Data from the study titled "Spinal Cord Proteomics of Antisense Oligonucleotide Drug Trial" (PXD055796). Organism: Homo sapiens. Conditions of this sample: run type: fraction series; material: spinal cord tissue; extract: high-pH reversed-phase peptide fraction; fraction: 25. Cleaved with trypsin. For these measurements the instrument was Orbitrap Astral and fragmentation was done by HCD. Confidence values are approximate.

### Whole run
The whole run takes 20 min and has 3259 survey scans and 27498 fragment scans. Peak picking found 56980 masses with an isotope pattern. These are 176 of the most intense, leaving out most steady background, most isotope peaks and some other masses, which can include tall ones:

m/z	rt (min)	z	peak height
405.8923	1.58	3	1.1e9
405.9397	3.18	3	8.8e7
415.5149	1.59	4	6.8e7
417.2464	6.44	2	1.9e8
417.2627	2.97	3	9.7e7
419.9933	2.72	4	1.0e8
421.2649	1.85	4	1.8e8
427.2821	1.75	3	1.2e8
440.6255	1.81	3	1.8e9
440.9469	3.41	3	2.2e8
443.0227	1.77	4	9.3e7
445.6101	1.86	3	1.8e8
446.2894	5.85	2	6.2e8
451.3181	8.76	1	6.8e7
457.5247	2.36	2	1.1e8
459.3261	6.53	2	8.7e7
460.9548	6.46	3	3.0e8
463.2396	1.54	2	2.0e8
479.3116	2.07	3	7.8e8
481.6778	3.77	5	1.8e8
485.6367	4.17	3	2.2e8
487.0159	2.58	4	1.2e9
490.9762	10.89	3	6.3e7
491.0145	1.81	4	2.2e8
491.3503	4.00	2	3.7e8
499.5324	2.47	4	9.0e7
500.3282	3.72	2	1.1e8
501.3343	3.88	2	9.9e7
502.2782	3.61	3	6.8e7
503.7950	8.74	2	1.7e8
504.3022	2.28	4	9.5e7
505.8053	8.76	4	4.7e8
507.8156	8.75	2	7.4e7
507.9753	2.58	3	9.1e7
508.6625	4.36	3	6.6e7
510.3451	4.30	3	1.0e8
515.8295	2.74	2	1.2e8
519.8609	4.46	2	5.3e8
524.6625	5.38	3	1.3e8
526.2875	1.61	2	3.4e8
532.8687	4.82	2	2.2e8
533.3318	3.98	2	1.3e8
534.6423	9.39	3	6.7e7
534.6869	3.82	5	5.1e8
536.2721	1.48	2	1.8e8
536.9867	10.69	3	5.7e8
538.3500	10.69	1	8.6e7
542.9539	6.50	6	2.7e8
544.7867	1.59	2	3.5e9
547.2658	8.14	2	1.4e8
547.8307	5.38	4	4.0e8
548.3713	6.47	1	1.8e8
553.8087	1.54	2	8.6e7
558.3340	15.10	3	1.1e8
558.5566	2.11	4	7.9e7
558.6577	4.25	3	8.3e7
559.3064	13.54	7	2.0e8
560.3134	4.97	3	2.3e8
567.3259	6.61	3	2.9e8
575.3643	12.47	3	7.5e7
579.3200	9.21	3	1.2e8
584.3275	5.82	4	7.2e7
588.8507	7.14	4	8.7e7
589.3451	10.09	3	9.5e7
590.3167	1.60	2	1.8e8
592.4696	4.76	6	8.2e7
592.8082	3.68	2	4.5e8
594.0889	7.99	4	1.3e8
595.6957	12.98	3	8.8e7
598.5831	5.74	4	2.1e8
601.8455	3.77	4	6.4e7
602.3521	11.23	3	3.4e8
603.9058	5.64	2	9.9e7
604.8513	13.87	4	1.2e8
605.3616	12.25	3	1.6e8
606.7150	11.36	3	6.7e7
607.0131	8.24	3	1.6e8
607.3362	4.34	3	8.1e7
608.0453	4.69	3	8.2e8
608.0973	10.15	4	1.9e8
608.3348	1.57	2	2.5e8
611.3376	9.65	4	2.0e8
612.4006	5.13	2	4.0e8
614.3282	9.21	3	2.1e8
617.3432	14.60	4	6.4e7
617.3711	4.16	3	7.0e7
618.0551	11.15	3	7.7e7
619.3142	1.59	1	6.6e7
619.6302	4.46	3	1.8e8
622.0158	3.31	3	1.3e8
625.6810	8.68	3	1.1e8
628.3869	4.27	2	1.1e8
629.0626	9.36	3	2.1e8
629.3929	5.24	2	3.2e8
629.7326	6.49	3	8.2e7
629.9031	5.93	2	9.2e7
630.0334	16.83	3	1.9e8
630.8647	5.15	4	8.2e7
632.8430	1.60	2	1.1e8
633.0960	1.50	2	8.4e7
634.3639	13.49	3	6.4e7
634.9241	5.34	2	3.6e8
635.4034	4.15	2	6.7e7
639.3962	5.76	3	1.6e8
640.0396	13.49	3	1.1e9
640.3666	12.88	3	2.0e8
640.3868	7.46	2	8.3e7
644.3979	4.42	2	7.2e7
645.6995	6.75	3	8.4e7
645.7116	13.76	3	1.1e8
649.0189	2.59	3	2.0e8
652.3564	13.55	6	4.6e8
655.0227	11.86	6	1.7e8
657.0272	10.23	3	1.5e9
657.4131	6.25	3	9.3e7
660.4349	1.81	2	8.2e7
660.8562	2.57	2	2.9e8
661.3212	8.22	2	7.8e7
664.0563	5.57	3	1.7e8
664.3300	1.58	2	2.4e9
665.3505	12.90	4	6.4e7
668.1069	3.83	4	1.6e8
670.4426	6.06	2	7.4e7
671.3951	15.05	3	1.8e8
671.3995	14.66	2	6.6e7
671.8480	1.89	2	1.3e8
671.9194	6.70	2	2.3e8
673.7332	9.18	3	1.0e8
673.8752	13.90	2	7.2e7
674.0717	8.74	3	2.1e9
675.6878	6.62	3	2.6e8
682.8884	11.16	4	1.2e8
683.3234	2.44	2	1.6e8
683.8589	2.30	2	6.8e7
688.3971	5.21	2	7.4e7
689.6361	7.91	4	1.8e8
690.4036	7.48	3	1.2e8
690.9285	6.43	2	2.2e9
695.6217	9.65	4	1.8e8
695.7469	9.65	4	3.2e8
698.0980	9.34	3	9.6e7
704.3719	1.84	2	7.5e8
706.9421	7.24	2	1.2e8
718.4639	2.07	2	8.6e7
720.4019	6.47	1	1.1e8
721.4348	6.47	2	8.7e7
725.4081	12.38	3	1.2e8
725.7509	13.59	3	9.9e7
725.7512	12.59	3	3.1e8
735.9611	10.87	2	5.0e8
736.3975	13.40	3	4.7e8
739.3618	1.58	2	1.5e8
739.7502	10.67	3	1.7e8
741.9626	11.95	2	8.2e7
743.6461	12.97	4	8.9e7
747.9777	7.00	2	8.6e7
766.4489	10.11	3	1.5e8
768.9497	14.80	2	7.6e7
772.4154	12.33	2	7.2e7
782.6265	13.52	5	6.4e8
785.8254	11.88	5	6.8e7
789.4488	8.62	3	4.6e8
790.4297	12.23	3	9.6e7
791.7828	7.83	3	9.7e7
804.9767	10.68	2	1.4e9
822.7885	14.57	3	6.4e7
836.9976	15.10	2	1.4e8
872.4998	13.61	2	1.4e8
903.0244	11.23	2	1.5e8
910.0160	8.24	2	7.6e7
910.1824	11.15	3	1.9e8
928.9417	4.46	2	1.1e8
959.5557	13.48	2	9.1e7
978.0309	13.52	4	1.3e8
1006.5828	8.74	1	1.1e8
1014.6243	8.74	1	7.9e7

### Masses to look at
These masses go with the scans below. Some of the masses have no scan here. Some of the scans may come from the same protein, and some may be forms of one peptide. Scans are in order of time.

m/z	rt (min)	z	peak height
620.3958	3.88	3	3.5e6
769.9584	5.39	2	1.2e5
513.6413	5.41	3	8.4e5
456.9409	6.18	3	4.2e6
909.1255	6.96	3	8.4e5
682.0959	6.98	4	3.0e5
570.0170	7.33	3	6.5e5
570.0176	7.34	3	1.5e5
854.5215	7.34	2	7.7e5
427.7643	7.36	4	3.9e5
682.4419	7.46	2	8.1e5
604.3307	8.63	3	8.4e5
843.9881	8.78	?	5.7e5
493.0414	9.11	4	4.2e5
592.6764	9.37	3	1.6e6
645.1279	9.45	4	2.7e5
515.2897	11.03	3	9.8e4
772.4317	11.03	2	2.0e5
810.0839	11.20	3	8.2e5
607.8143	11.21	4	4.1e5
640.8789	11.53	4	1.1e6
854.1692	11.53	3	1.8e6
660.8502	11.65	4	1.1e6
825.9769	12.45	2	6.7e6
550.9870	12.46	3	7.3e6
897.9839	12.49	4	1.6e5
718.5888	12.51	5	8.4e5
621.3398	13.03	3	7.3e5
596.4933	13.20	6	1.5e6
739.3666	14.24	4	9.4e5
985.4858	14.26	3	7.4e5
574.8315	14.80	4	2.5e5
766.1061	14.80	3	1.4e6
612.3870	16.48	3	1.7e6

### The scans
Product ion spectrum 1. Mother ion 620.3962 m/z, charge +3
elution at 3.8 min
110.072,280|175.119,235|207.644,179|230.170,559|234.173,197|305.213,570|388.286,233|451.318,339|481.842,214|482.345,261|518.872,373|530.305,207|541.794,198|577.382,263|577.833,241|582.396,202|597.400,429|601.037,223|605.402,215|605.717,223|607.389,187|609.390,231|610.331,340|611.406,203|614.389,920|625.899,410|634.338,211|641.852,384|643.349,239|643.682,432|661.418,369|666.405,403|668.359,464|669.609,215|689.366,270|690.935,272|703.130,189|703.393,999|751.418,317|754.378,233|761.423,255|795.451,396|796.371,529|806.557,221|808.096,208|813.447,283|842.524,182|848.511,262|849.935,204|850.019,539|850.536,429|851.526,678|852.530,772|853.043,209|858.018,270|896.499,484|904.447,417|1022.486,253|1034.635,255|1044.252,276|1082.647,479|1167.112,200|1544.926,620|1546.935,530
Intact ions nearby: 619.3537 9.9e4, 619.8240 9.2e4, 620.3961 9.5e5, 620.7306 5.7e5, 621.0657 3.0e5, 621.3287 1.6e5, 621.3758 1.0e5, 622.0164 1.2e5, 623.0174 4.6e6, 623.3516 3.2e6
Annotation: 451.318 y1 +K[+304.2071], 609.390 y3 +AS, 666.405 y4 +G, 795.451 y5 +E, 896.499 y6 +T, 482.345 b3 2+ +[+304.2071]-K[+304.2071]LI, 625.899 b6 2+ +TEG, 661.418 b7 2+ +A, 614.389 p-H2O 3+, 305.213 cleaved tag
Call: [+304.2071]-K[+304.2071]LITEGASK[+304.2071] (99%)

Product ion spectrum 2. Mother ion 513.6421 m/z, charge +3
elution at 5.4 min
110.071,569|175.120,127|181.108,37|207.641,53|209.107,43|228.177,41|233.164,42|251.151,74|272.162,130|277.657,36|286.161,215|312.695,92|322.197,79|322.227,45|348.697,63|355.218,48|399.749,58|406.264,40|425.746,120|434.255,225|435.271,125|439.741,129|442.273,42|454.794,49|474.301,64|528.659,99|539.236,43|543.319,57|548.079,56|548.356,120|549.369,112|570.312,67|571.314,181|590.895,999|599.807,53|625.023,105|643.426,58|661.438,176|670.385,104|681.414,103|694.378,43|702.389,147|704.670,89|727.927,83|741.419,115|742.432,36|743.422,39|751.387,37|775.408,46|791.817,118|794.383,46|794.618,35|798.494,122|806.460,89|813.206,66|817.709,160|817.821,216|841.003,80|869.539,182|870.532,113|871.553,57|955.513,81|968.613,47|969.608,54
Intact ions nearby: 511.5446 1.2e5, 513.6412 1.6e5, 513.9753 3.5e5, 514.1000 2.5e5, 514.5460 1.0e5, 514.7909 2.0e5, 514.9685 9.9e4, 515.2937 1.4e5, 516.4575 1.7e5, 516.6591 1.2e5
Annotation: 175.120 y1 +R, 435.271 y3 +FL, 548.356 y4 +L, 661.438 y5 +L, 798.494 y6 +H, 399.749 y6 2+, 869.539 y7 +A, 968.613 y8 +V, 434.255 b1 +[+304.2071]-E, 571.314 b2 +H, 286.161 b2 2+, 670.385 b3 +V, 741.419 b4 +A, 439.741 b5 2+ +H, 406.264 a1, 543.319 a2, 110.071 immonium H, 969.608 y8 isotope
Call: [+304.2071]-EHVAHLLFLR (99%)

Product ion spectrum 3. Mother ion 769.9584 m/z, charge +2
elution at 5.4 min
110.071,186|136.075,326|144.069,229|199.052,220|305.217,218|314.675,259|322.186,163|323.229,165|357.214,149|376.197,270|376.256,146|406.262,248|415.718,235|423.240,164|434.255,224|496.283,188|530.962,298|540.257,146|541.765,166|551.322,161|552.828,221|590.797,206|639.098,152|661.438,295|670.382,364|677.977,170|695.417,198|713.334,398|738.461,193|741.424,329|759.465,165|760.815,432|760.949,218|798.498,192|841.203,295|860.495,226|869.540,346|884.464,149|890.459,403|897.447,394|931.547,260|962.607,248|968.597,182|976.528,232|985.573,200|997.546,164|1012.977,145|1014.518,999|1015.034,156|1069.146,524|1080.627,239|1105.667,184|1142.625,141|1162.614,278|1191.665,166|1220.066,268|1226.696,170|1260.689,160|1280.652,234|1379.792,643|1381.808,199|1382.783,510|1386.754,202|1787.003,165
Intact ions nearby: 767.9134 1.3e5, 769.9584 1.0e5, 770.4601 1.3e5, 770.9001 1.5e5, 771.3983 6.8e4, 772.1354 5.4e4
The same neutral mass as scan 2, in a different charge state and at about the same time. Recurring here: that scan's b1, b3, b4, y5, y6, y7 and y8.
Annotation: 661.438 y5, 798.498 y6 +H, 869.540 y7 +A, 968.597 y8 +V, 1105.667 y9 +H, 434.255 b1 +[+304.2071]-E, 670.382 b3 +HV, 741.424 b4 +A, 496.283 b6 2+ +HL, 552.828 b7 2+ +L, 406.262 a1, 760.949 p-H2O 2+, 110.071 immonium H
Call: [+304.2071]-EHVAHLLFLR (99%)

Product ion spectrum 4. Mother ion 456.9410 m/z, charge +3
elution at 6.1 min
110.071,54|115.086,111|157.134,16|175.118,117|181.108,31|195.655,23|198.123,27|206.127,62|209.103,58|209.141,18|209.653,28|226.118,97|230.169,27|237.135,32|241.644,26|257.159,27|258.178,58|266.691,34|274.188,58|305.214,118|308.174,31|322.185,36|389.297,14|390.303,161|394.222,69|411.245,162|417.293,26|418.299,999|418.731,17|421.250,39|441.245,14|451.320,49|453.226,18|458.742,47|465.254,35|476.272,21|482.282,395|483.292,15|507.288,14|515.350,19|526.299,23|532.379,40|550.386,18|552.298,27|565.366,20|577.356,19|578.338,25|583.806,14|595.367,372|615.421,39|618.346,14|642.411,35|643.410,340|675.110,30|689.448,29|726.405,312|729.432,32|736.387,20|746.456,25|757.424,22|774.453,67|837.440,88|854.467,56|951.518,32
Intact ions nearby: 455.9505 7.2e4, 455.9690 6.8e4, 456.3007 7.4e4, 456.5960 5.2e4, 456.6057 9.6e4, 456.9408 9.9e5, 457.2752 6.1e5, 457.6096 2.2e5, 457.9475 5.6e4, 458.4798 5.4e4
Annotation: 175.118 y1 +R, 274.188 y2 +V, 411.245 y3 +H, 206.127 y3 2+, 482.282 y4 +A, 241.644 y4 2+, 595.367 y5 +L, 726.405 y6 +M, 854.467 y7 +Q, 951.518 y8 +P, 418.299 b1 +[+304.2071]-L, 515.350 b2 +P, 643.410 b3 +Q, 774.453 b4 +M, 257.159 y2-NH3, 394.222 y3-NH3, 465.254 y4-NH3, 578.338 y5-NH3, 837.440 y7-NH3, 757.424 b4-NH3, 390.303 a1, 615.421 a3, 746.456 a4, 181.108 internal AH-CO, 198.123 internal PQ-CO, 209.103 internal AH, 209.141 internal HV-CO, 226.118 internal PQ, 237.135 internal HV, 308.174 internal AHV, 322.185 internal LAH, 453.226 internal MLAH, 110.071 immonium H, 305.214 cleaved tag
Call: [+304.2071]-LPQMLAHVR (99%)

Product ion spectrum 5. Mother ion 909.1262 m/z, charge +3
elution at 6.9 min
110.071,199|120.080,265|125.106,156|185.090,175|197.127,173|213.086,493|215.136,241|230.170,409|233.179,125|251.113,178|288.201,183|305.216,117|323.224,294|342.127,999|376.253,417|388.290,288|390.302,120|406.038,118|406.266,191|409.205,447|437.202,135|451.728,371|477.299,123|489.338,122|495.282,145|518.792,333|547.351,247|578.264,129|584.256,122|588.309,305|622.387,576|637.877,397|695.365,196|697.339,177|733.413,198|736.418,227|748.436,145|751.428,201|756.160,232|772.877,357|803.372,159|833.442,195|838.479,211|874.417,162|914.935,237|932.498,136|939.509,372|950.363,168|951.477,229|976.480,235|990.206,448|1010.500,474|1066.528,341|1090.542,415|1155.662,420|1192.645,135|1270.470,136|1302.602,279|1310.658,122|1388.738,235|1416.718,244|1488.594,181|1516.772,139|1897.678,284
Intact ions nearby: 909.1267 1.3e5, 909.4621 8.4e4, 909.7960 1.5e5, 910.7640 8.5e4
Annotation: 622.387 y3 +GNK[+304.2071], 751.428 y4 +E, 939.509 y6 +TS, 376.253 b1 +[+304.2071]-A, 489.338 b2 +I, 733.413 b4 +ED, 1090.542 b8, 547.351 y2-H2O, 305.216 cleaved tag
Call: [+304.2071]-AIEDEGGNPDEIEITSEGNK[+304.2071] (90%)

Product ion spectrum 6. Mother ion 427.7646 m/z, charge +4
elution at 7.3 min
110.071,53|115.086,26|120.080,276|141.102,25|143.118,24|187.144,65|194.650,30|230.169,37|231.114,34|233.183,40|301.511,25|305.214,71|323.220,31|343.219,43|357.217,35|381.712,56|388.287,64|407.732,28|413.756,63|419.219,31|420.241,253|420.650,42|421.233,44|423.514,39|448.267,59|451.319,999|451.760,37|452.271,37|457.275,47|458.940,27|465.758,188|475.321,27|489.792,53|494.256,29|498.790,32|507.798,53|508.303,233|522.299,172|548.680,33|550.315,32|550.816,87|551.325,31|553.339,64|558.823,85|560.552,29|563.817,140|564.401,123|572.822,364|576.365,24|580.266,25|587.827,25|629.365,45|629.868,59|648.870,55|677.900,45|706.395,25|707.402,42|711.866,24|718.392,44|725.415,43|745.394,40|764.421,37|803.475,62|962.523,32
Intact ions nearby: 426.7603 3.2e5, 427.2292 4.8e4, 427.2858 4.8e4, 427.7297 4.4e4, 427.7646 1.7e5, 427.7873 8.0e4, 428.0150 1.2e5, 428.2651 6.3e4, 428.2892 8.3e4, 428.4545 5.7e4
Annotation: 451.319 y1 +K[+304.2071], 564.401 y2 +I, 420.241 b1 +[+304.2071]-D, 381.712 b3 2+ +WR, 465.758 b5 2+ +PA, 522.299 b6 2+ +I, 572.822 b7 2+ +T, 629.365 b8 2+ +I, 745.394 b3-NH3, 421.233 b4-H2O 2+, 563.817 b7-H2O 2+, 305.214 cleaved tag, 629.868 b8 2+ isotope
Call: [+304.2071]-DWRPAITIK[+304.2071] (98%)

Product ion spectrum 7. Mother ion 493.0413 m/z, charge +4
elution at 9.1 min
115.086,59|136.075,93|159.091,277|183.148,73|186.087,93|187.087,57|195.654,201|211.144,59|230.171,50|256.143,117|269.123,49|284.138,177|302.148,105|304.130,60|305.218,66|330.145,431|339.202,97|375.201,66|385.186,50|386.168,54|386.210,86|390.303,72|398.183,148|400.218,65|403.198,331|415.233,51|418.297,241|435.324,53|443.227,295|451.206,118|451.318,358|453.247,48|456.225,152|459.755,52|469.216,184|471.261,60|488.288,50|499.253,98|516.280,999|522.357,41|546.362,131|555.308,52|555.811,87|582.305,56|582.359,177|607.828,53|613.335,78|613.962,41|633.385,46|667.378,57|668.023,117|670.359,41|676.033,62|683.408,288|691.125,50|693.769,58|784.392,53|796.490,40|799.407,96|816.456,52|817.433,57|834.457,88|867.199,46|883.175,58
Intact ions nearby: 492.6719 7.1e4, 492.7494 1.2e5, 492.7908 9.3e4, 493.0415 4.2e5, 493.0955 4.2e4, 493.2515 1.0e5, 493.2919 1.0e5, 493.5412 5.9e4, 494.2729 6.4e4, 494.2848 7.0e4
Annotation: 451.318 y1 +K[+304.2071], 582.359 y2 +M, 683.408 y3 +T, 796.490 y4 +I, 418.297 b1 +[+304.2071]-I, 546.362 b2 +Q, 633.385 b3 +S, 834.457 b6 +SGG, 816.456 b6-H2O, 817.433 b6-NH3, 390.303 a1, 488.288 p-H2O 4+, 339.202 internal PLQ
Call: [+304.2071]-IQSSGGPLQITMK[+304.2071] with an M+1 precursor (99%)

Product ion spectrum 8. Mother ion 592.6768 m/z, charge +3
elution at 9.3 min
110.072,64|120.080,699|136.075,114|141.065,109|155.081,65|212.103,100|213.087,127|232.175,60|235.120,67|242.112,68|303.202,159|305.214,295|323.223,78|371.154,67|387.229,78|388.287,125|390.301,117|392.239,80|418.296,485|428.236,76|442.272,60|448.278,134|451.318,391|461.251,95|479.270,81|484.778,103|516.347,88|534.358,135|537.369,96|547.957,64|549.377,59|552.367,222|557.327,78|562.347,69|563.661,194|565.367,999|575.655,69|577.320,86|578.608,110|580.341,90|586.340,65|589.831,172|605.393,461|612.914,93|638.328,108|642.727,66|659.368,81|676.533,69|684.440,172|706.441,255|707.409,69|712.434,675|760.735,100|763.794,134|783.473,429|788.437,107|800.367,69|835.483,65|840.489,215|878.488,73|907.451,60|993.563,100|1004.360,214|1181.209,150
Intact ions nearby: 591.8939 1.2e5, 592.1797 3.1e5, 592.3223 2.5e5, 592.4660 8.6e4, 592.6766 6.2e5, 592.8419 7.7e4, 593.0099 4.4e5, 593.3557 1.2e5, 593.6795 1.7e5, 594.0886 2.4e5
Annotation: 451.318 y1 +K[+304.2071], 534.358 y2 +T[-18.0106], 605.393 y3 +A, 303.202 y3 2+, 706.441 y4 +T, 835.483 y5 +E, 993.563 y7 +GT, 418.296 b1 +[+304.2071]-I, 565.367 b2 +F, 712.434 b3 +F, 783.473 b4 +A, 840.489 b5 +G, 516.347 y2-H2O, 390.301 a1, 537.369 a2, 684.440 a3, 155.081 internal AT[-18.0106], 120.080 immonium F, 305.214 cleaved tag
Call: [+304.2071]-IFFAGTETAT[-18.0106]K[+304.2071] (85%)

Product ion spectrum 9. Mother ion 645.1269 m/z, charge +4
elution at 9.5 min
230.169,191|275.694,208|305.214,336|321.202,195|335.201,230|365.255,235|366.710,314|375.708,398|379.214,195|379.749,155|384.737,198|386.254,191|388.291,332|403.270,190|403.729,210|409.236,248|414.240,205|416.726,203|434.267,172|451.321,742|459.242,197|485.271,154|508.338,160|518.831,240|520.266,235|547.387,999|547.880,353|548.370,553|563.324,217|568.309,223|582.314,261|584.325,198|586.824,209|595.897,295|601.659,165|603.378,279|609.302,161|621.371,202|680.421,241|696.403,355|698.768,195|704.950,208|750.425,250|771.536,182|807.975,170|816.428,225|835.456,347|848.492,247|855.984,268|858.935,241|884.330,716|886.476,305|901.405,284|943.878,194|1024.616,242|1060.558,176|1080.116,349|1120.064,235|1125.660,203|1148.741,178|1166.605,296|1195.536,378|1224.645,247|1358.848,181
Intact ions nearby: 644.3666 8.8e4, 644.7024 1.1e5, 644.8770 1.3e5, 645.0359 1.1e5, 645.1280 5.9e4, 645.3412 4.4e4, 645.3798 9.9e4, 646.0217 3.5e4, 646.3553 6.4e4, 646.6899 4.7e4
Annotation: 451.321 y1 +K[+304.2071], 547.387 y4 2+ +PLK[+304.2071], 365.255 y4 3+, 403.270 y5 3+ +N, 807.975 y8 2+ +DYE, 1080.116 y13 2+, 603.378 b3 +[+304.2071]-LGQ, 750.425 b4 +M[+15.9949], 595.897 y5-NH3 2+, 848.492 y9-H2O 2+, 1060.558 b7-NH3, 305.214 cleaved tag
Call: [+304.2071]-LGQM[+15.9949]IVDYENPLK[+304.2071]K[+304.2071] with an M+1 precursor (99%)

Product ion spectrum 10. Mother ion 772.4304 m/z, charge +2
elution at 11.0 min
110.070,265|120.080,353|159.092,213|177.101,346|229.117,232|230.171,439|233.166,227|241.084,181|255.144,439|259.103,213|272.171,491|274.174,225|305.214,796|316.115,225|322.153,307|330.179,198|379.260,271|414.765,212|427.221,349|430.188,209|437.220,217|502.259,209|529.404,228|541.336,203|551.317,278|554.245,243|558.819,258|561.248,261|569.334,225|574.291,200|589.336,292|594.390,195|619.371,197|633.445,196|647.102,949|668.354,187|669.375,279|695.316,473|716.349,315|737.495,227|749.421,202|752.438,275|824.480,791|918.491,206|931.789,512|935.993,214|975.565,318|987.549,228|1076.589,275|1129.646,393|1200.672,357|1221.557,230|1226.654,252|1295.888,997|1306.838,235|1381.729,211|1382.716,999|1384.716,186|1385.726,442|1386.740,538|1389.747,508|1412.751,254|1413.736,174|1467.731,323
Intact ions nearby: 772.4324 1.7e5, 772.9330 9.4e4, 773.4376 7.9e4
Annotation: 272.171 y2 +PR, 1076.589 y9, 569.334 b2 +[+304.2071]-YT, 824.480 b5 +AIA, 987.549 b6 +Y, 255.144 y2-NH3, 551.317 b2-H2O, 541.336 a2, 159.092 immonium W, 305.214 cleaved tag
Call: [+304.2071]-YTAIAYWVPR (98%)

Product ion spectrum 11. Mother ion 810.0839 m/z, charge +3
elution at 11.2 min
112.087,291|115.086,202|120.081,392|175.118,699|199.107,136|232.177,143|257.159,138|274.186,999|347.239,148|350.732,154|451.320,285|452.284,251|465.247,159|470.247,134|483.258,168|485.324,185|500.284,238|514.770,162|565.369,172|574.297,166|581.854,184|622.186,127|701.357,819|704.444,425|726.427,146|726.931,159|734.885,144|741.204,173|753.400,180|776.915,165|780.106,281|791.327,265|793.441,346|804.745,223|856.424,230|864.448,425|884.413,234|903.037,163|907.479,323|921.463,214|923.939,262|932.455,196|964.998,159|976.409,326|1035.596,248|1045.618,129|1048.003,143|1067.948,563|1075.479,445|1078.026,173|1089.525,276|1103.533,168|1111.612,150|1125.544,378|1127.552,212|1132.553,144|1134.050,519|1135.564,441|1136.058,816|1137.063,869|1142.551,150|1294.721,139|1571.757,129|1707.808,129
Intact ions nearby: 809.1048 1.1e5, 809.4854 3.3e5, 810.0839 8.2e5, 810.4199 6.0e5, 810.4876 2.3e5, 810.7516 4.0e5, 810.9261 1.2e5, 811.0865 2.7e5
Annotation: 175.118 y1 +R, 274.186 y2 +V, 500.284 y4 +PE, 701.357 y6 +NS, 976.409 y8 +C[+57.0215]D, 1075.479 y9 +V, 1707.808 y14, 932.455 y15 2+ +R, 452.284 b1 +[+304.2071]-F, 565.369 b2 +L, 726.931 b9 2+, 864.448 b11 2+ +C[+57.0215]D, 921.463 b12 2+ +N, 964.998 b13 2+ +S, 1078.026 b15 2+ +PE, 1127.552 b16 2+ +V, 257.159 y2-NH3, 483.258 y4-NH3, 923.939 y15-NH3 2+, 704.444 b3-NH3, 1045.618 b6-NH3, 112.087 immonium R-NH3, 120.081 immonium F
Call: [+304.2071]-FLRPMLQYVC[+57.0215]DNSPEVR (99%)

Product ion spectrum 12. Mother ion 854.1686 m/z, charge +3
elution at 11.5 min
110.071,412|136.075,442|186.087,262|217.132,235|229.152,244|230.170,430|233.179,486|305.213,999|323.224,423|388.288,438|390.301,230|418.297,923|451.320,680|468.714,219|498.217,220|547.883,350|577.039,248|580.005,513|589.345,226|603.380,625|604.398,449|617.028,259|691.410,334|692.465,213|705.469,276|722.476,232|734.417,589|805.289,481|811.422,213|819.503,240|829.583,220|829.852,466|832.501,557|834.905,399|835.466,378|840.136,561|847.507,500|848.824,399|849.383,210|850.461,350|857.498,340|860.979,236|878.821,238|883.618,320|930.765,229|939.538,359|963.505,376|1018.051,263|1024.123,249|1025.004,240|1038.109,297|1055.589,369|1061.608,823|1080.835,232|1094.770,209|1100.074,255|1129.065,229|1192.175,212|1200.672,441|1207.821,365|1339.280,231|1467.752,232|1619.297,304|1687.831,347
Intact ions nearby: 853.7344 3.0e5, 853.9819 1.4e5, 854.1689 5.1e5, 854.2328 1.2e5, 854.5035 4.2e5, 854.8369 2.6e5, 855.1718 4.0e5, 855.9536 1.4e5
Annotation: 451.320 y1 +K[+304.2071], 883.618 y2 +K[+304.2071], 1207.821 y5 +NPL, 604.398 y5 2+, 857.498 y9 2+, 418.297 b1 +[+304.2071]-L, 603.380 b3 +GQ, 734.417 b4 +M, 847.507 b5 +I, 1061.608 b7 +VD, 1467.752 b10 +YEN, 1055.589 b13 2+ +PLK[+304.2071], 390.301 a1, 819.503 a5, 136.075 immonium Y, 305.213 cleaved tag
Call: [+304.2071]-LGQMIVDYENPLK[+304.2071]K[+304.2071] (99%)

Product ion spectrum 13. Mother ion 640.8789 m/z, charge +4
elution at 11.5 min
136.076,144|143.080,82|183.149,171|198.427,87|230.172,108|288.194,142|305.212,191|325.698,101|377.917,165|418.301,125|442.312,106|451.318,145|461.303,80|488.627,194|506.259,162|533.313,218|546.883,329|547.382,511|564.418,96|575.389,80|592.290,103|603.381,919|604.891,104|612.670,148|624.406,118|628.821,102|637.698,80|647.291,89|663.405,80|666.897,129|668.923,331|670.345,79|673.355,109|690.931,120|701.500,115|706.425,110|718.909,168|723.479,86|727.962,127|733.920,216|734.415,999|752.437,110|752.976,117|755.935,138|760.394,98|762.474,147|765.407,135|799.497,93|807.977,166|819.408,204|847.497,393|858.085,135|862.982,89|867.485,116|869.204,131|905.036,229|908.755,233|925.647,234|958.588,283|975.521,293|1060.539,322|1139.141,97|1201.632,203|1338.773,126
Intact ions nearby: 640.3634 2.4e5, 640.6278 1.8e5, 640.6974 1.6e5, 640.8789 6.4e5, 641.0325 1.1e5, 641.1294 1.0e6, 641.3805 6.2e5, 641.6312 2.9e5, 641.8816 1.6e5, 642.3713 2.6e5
The same neutral mass as scan 12, in a different charge state and at about the same time. Recurring here: scan 12's b1, b3, b4, b5 and y1.
Annotation: 451.318 y1 +K[+304.2071], 442.312 y2 2+ +K[+304.2071], 547.382 y4 2+ +PL, 668.923 y6 2+ +EN, 807.977 y8 2+ +DY, 418.301 b1 +[+304.2071]-L, 603.381 b3 +GQ, 734.415 b4 +M, 847.497 b5 +I, 905.036 y10-H2O 2+, 575.389 a3, 706.425 a4, 136.076 immonium Y, 305.212 cleaved tag
Call: [+304.2071]-LGQMIVDYENPLK[+304.2071]K[+304.2071] (99%)

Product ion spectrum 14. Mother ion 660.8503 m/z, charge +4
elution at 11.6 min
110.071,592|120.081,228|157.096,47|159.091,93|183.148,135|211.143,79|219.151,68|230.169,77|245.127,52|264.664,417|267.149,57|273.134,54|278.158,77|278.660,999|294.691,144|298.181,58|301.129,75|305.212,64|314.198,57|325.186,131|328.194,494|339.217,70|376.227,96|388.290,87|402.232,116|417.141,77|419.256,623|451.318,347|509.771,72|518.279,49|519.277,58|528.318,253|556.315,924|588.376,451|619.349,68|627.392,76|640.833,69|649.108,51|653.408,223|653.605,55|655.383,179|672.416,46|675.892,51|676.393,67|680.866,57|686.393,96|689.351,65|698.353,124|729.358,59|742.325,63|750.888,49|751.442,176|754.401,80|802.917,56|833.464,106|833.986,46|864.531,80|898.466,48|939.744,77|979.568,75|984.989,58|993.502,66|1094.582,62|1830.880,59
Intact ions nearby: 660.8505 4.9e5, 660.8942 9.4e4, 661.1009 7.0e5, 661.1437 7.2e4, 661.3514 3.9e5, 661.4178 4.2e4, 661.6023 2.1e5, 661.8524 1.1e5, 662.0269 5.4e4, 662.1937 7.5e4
Annotation: 451.318 y1 +K[+304.2071], 588.376 y2 +H, 294.691 y2 2+, 751.442 y3 +Y, 376.227 y3 2+, 864.531 y4 +L, 1094.582 y6 +DD, 640.833 y7 2+ +W, 754.401 y9 2+ +IN, 802.917 y10 2+ +P, 993.502 y13 2+ +FFS, 419.256 b1 +[+304.2071]-N, 556.315 b2 +H, 278.660 b2 2+, 655.383 b3 +V, 328.194 b3 2+, 680.866 b9 2+, 984.989 y13-NH3 2+, 509.771 b6-H2O 2+, 528.318 a2, 627.392 a3, 183.148 internal PI-CO, 211.143 internal PI, 273.134 internal NW-CO, 301.129 internal NW, 325.186 internal PIN, 417.141 internal WDD, 110.071 immonium H, 120.081 immonium F, 159.091 immonium W, 305.212 cleaved tag
Call: [+304.2071]-NHVFFSPINWDDLYHK[+304.2071] (99%)

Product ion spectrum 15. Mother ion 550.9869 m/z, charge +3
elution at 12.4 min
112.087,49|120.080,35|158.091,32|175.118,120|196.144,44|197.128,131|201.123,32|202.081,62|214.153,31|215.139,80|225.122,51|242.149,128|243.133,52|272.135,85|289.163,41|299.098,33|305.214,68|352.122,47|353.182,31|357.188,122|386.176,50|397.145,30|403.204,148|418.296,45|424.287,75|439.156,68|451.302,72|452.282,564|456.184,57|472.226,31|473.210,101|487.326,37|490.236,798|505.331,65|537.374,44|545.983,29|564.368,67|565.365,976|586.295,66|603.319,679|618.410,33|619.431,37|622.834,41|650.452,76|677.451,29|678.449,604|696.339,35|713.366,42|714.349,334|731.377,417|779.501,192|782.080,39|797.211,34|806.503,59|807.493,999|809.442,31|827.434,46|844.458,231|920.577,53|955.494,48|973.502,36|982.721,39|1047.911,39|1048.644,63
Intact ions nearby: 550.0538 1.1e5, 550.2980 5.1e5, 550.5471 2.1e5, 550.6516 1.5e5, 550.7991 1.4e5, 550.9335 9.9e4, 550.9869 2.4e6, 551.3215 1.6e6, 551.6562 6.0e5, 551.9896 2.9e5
Annotation: 175.118 y1 +R, 289.163 y2 +N, 403.204 y3 +N, 490.236 y4 +S, 603.319 y5 +I, 731.377 y6 +Q, 844.458 y7 +L, 973.502 y8 +E, 452.282 b1 +[+304.2071]-F, 565.365 b2 +L, 678.449 b3 +L, 807.493 b4 +E, 920.577 b5 +L, 158.091 y1-NH3, 272.135 y2-NH3, 386.176 y3-NH3, 472.226 y4-H2O, 473.210 y4-NH3, 586.295 y5-NH3, 713.366 y6-H2O, 714.349 y6-NH3, 357.188 y6-H2O 2+, 827.434 y7-NH3, 955.494 y8-H2O, 424.287 a1, 537.374 a2, 650.452 a3, 779.501 a4, 201.123 internal IS, 202.081 internal SN, 214.153 internal LQ-CO, 215.139 internal LE-CO, 225.122 internal LE-H2O, 242.149 internal LQ, 243.133 internal LE, 112.087 immonium R-NH3, 120.080 immonium F, 305.214 cleaved tag
Call: [+304.2071]-FLLELQISNNR (99%)

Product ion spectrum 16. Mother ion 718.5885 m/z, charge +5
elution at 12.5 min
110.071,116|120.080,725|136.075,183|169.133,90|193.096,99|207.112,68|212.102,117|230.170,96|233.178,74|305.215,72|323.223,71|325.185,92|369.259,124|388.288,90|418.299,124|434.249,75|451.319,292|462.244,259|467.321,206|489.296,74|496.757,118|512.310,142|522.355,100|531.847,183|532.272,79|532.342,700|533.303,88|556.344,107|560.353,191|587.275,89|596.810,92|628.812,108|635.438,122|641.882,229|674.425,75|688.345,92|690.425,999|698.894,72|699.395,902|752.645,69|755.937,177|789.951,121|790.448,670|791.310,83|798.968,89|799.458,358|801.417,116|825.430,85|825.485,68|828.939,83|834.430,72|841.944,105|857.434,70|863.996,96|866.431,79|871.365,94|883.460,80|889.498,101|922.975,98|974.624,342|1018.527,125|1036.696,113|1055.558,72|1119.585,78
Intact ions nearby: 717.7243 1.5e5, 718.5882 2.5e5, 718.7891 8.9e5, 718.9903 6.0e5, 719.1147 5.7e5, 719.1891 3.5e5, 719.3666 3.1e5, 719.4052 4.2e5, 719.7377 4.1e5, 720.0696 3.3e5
Annotation: 451.319 y1 +K[+304.2071], 1018.527 y5, 628.812 y7 2+ +HT, 866.431 y11 2+, 922.975 y12 2+ +L, 369.259 b1 2+ +[+304.2071]-K[+304.2071], 467.321 b3 2+ +PV, 531.847 b4 2+ +E, 560.353 b5 2+ +G, 641.882 b6 2+ +Y, 699.395 b7 2+ +D, 755.937 b8 2+ +I, 799.458 b9 2+ +S, 1055.558 y6-CH4SO, 834.430 y11-CH4SO 2+, 857.434 y11-H2O 2+, 790.448 b9-H2O 2+, 863.996 b10-H2O 2+, 110.071 immonium H, 120.080 immonium F, 136.075 immonium Y, 305.215 cleaved tag
Call: [+304.2071]-K[+304.2071]PVEGYDISFLITNFHTEQM[+15.9949]YK[+304.2071] (99%)

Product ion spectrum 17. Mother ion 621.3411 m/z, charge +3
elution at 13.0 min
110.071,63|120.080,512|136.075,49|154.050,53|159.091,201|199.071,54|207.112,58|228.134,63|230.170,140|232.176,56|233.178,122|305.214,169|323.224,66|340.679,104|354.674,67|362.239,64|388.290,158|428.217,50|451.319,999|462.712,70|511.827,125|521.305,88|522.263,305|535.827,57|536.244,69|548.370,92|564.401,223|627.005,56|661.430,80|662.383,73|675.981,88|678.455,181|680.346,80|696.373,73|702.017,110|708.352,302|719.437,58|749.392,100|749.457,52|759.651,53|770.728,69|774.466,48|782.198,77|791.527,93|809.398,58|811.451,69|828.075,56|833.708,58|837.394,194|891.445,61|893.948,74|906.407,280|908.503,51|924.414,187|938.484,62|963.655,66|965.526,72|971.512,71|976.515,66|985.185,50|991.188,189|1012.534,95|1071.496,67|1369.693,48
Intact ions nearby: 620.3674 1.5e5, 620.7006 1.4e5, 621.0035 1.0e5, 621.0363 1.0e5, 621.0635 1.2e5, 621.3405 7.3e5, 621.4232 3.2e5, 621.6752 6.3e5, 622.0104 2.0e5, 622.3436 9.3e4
Annotation: 451.319 y1 +K[+304.2071], 564.401 y2 +L, 678.455 y3 +N, 791.527 y4 +L, 362.239 b1 +[+304.2071]-G, 522.263 b2 +C[+57.0215], 708.352 b3 +W, 837.394 b4 +E, 924.414 b5 +S, 1071.496 b6 +F, 661.430 y3-NH3, 906.407 b5-H2O, 680.346 a3, 809.398 a4, 228.134 internal LN, 120.080 immonium F, 159.091 immonium W, 305.214 cleaved tag
Call: [+304.2071]-GC[+57.0215]WESFLNLK[+304.2071] (99%)

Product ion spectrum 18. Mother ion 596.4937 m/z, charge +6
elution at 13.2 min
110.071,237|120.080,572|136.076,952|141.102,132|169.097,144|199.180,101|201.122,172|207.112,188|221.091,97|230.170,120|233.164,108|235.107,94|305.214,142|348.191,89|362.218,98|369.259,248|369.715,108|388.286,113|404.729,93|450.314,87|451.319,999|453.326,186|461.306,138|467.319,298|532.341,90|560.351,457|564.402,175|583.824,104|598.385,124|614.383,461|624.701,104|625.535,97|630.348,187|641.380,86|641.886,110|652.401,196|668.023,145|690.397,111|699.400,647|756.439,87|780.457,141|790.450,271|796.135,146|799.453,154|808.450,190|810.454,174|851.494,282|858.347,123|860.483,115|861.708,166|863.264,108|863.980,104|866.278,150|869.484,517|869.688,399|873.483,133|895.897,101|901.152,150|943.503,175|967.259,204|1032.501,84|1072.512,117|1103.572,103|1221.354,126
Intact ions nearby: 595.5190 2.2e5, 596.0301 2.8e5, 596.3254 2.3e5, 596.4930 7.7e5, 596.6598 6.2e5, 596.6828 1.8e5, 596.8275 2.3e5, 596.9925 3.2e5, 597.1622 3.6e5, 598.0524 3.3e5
Annotation: 451.319 y1 +K[+304.2071], 614.383 y2 +Y, 873.483 y4 +QM, 1103.572 y6 +TE, 369.259 b1 2+ +[+304.2071]-K[+304.2071], 467.319 b3 2+ +PV, 560.351 b5 2+ +EG, 641.886 b6 2+ +Y, 699.400 b7 2+ +D, 799.453 b9 2+ +IS, 943.503 b19 3+, 690.397 b7-H2O 2+, 790.450 b9-H2O 2+, 863.980 b10-H2O 2+, 201.122 internal IS, 207.112 internal SF-CO, 221.091 internal GY, 235.107 internal SF, 348.191 internal ISF, 110.071 immonium H, 120.080 immonium F, 136.076 immonium Y, 305.214 cleaved tag
Call: [+304.2071]-K[+304.2071]PVEGYDISFLITNFHTEQMYK[+304.2071] with an M+1 precursor (98%)

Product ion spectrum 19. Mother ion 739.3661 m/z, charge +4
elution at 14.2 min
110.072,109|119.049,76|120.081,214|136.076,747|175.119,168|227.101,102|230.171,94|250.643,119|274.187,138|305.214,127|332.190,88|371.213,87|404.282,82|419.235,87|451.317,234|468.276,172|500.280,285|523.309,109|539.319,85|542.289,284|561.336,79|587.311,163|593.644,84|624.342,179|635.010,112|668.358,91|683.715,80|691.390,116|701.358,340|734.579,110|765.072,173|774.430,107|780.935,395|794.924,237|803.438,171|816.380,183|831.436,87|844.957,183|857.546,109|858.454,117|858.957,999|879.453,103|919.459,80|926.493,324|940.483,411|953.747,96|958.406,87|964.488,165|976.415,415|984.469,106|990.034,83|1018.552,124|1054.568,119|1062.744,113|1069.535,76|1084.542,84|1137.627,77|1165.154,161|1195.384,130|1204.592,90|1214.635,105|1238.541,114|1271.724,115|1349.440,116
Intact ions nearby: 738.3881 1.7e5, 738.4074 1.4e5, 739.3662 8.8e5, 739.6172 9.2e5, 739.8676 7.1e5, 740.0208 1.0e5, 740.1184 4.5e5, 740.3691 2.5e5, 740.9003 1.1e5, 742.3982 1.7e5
Compared with scan 11, the neutral mass is about 526.21 Da heavier. Shared peaks include that scan's y1, y2, y4, y6 and y8. Shifted by that mass, divided by the ion's charge: that scan's b9 2+ to 990.034 (b13 2+ here).
Annotation: 175.119 y1 +R, 274.187 y2 +V, 500.280 y4 +PE, 250.643 y4 2+, 587.311 y5 +S, 701.358 y6 +N, 816.380 y7 +D, 976.415 y8 +C[+57.0215], 1238.541 y10 +YV, 468.276 b1 +[+304.2071]-Y, 539.319 b2 +A, 668.358 b3 +E, 831.436 b4 +Y, 624.342 b7 2+ +FLR, 794.924 b10 2+ +PML, 858.957 b11 2+ +Q, 940.483 b12 2+ +Y, 990.034 b13 2+ +V, 958.406 y8-H2O, 227.101 internal PE, 120.081 immonium F, 136.076 immonium Y, 305.214 cleaved tag
Call: [+304.2071]-YAEYFLRPMLQYVC[+57.0215]DNSPEVR (99%)

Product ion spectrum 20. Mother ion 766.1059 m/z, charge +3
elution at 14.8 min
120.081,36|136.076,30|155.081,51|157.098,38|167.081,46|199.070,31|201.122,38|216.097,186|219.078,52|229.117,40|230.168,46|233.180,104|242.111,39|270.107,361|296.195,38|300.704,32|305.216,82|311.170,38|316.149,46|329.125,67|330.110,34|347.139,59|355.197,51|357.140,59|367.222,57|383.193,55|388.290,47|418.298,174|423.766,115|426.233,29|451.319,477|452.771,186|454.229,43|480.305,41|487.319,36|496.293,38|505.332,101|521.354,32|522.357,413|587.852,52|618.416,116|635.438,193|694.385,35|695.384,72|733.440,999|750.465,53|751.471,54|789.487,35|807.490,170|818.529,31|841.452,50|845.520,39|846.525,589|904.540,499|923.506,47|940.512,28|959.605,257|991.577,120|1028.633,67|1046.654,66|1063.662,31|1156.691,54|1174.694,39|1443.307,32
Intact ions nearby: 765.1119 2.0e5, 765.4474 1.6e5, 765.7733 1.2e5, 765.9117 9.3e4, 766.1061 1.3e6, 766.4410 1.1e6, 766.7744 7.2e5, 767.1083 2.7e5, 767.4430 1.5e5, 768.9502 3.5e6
Annotation: 451.319 y1 +K[+304.2071], 522.357 y2 +A, 635.438 y3 +L, 750.465 y4 +D, 807.490 y5 +G, 904.540 y6 +P, 452.771 y6 2+, 991.577 y7 +S, 496.293 y7 2+, 418.298 b1 +[+304.2071]-L, 505.332 b2 +S, 618.416 b3 +L, 733.440 b4 +D, 846.525 b5 +L, 959.605 b6 +L, 1046.654 b7 +S, 1174.694 b8 +Q, 367.222 y4-NH3 2+, 789.487 y5-H2O, 487.319 b2-H2O, 1028.633 b7-H2O, 1156.691 b8-H2O, 818.529 a5, 155.081 internal PG, 201.122 internal SL, 216.097 internal SQ, 219.078 internal MS, 229.117 internal LD, 242.111 internal SPG, 270.107 internal PGD, 316.149 internal SLD, 329.125 internal SQM-H2O, 347.139 internal SQM, 357.140 internal SPGD, 383.193 internal PGDL, 454.229 internal PGDLA, 305.216 cleaved tag
Call: [+304.2071]-LSLDLLSQMSPGDLAK[+304.2071] (99%)

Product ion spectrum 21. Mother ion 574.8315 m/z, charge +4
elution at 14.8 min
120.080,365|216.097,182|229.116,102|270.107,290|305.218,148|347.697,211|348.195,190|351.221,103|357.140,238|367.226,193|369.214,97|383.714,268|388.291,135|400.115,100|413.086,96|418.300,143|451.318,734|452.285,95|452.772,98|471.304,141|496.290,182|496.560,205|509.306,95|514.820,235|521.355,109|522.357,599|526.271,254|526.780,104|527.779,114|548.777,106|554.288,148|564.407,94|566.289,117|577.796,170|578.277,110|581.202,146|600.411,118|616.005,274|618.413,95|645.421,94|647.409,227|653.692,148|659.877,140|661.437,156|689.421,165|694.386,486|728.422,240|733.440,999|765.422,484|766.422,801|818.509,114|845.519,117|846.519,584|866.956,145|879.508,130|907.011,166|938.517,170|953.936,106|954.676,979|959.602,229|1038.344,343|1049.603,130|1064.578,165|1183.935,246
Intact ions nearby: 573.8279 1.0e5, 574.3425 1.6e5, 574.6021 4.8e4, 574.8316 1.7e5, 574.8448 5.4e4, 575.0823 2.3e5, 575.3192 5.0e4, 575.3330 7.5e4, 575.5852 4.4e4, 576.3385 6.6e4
Same neutral mass as scan 20, in a different charge state and at about the same time. Shared peaks include scan 20's b3, b4, b5, b6, y1, y2, y6 2+ and y7 2+.
Annotation: 451.318 y1 +K[+304.2071], 522.357 y2 +A, 452.772 y6 2+, 496.290 y7 2+ +S, 418.300 b1 +[+304.2071]-L, 618.413 b3 +SL, 733.440 b4 +D, 846.519 b5 +L, 959.602 b6 +L, 367.226 y4-NH3 2+, 600.411 b3-H2O, 270.107 internal PGD, 357.140 internal SPGD
Call: [+304.2071]-LSLDLLSQMSPGDLAK[+304.2071] (99%)

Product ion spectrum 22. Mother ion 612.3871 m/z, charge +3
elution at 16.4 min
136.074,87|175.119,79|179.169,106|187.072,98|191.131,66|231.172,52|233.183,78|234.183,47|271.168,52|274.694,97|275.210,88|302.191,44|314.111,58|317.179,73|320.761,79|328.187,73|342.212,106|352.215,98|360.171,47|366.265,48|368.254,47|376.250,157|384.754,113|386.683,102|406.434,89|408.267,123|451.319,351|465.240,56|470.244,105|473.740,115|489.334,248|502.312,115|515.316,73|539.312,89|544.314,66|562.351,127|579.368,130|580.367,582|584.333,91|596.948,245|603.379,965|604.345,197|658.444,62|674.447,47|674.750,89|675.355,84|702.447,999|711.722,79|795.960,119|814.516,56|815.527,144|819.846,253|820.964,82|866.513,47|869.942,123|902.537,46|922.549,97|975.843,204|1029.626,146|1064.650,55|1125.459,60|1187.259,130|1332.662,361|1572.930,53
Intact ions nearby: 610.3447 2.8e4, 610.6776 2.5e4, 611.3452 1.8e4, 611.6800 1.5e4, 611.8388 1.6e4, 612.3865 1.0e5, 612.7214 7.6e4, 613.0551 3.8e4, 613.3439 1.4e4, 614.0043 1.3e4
Annotation: 451.319 y1 +K[+304.2071], 580.367 y2 +E, 376.250 b1 +[+304.2071]-A, 489.334 b2 +L, 603.379 b3 +N, 702.447 b4 +V, 815.527 b5 +I, 1029.626 b7 +VD, 562.351 y2-H2O, 674.447 a4, 328.187 internal IVD
Call: [+304.2071]-ALNVIVDLLEK[+304.2071] (99%)

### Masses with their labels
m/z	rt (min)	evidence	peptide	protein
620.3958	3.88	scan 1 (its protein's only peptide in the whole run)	[+304.2071]-K[+304.2071]LITEGASK[+304.2071]	IDH3A (rests on one peptide)
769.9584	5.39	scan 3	[+304.2071]-EHVAHLLFLR	ORM2
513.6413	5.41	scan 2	[+304.2071]-EHVAHLLFLR	ORM2
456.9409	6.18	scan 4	[+304.2071]-LPQMLAHVR	LRSAM1
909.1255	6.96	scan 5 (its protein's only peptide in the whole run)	[+304.2071]-AIEDEGGNPDEIEITSEGNK[+304.2071]	SAFB (rests on one peptide)
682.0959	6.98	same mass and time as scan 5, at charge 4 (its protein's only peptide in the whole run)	[+304.2071]-AIEDEGGNPDEIEITSEGNK[+304.2071]	SAFB (rests on one peptide)
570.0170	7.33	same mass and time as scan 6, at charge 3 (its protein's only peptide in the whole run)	[+304.2071]-DWRPAITIK[+304.2071]	UBE2I (rests on one peptide)
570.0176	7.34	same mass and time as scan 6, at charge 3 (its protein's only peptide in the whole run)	[+304.2071]-DWRPAITIK[+304.2071]	UBE2I (rests on one peptide)
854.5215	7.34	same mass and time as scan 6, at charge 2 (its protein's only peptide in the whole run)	[+304.2071]-DWRPAITIK[+304.2071]	UBE2I (rests on one peptide)
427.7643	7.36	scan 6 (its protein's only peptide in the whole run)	[+304.2071]-DWRPAITIK[+304.2071]	UBE2I (rests on one peptide)
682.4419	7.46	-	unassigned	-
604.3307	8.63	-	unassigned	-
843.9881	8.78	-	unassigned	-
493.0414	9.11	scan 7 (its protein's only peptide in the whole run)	[+304.2071]-IQSSGGPLQITMK[+304.2071] with an M+1 precursor	PPCS (rests on one peptide)
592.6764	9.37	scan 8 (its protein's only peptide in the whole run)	[+304.2071]-IFFAGTETAT[-18.0106]K[+304.2071]	MAOA (rests on one peptide)
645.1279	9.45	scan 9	[+304.2071]-LGQM[+15.9949]IVDYENPLK[+304.2071]K[+304.2071] with an M+1 precursor	NCKAP1
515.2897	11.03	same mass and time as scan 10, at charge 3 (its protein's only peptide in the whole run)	[+304.2071]-YTAIAYWVPR	HLA-DMA (rests on one peptide)
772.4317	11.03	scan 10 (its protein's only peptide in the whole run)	[+304.2071]-YTAIAYWVPR	HLA-DMA (rests on one peptide)
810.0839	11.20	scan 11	[+304.2071]-FLRPMLQYVC[+57.0215]DNSPEVR	IPO5
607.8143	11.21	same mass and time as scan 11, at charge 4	[+304.2071]-FLRPMLQYVC[+57.0215]DNSPEVR	IPO5
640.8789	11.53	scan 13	[+304.2071]-LGQMIVDYENPLK[+304.2071]K[+304.2071]	NCKAP1
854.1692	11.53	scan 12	[+304.2071]-LGQMIVDYENPLK[+304.2071]K[+304.2071]	NCKAP1
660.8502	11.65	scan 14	[+304.2071]-NHVFFSPINWDDLYHK[+304.2071]	SGK2
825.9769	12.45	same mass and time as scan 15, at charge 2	[+304.2071]-FLLELQISNNR	RNH1
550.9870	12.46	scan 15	[+304.2071]-FLLELQISNNR	RNH1
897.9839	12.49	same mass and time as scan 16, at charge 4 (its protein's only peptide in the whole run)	[+304.2071]-K[+304.2071]PVEGYDISFLITNFHTEQM[+15.9949]YK[+304.2071]	ARPC4 (rests on one peptide)
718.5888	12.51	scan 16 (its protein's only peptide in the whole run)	[+304.2071]-K[+304.2071]PVEGYDISFLITNFHTEQM[+15.9949]YK[+304.2071]	ARPC4 (rests on one peptide)
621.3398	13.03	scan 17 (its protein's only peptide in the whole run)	[+304.2071]-GC[+57.0215]WESFLNLK[+304.2071]	ANKIB1 (rests on one peptide)
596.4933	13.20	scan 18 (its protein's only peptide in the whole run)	[+304.2071]-K[+304.2071]PVEGYDISFLITNFHTEQMYK[+304.2071] with an M+1 precursor	ARPC4 (rests on one peptide)
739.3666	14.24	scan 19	[+304.2071]-YAEYFLRPMLQYVC[+57.0215]DNSPEVR	IPO5
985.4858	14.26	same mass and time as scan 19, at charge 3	[+304.2071]-YAEYFLRPMLQYVC[+57.0215]DNSPEVR	IPO5
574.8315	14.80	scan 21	[+304.2071]-LSLDLLSQMSPGDLAK[+304.2071]	LRSAM1
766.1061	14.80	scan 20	[+304.2071]-LSLDLLSQMSPGDLAK[+304.2071]	LRSAM1
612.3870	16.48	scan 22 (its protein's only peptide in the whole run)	[+304.2071]-ALNVIVDLLEK[+304.2071]	SCRN3 (rests on one peptide)

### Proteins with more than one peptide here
- Scans 4, 20 and 21: 2 peptides of E3 ubiquitin-protein ligase LRSAM1 (LRSAM1, Q6UWE0). These scans cover residues 165-173 and 595-610 of its 723 residues.
- Scans 11 and 19: 2 peptides of Importin-5 (IPO5, O00410). These scans cover residues 902-922 of its 1097 residues.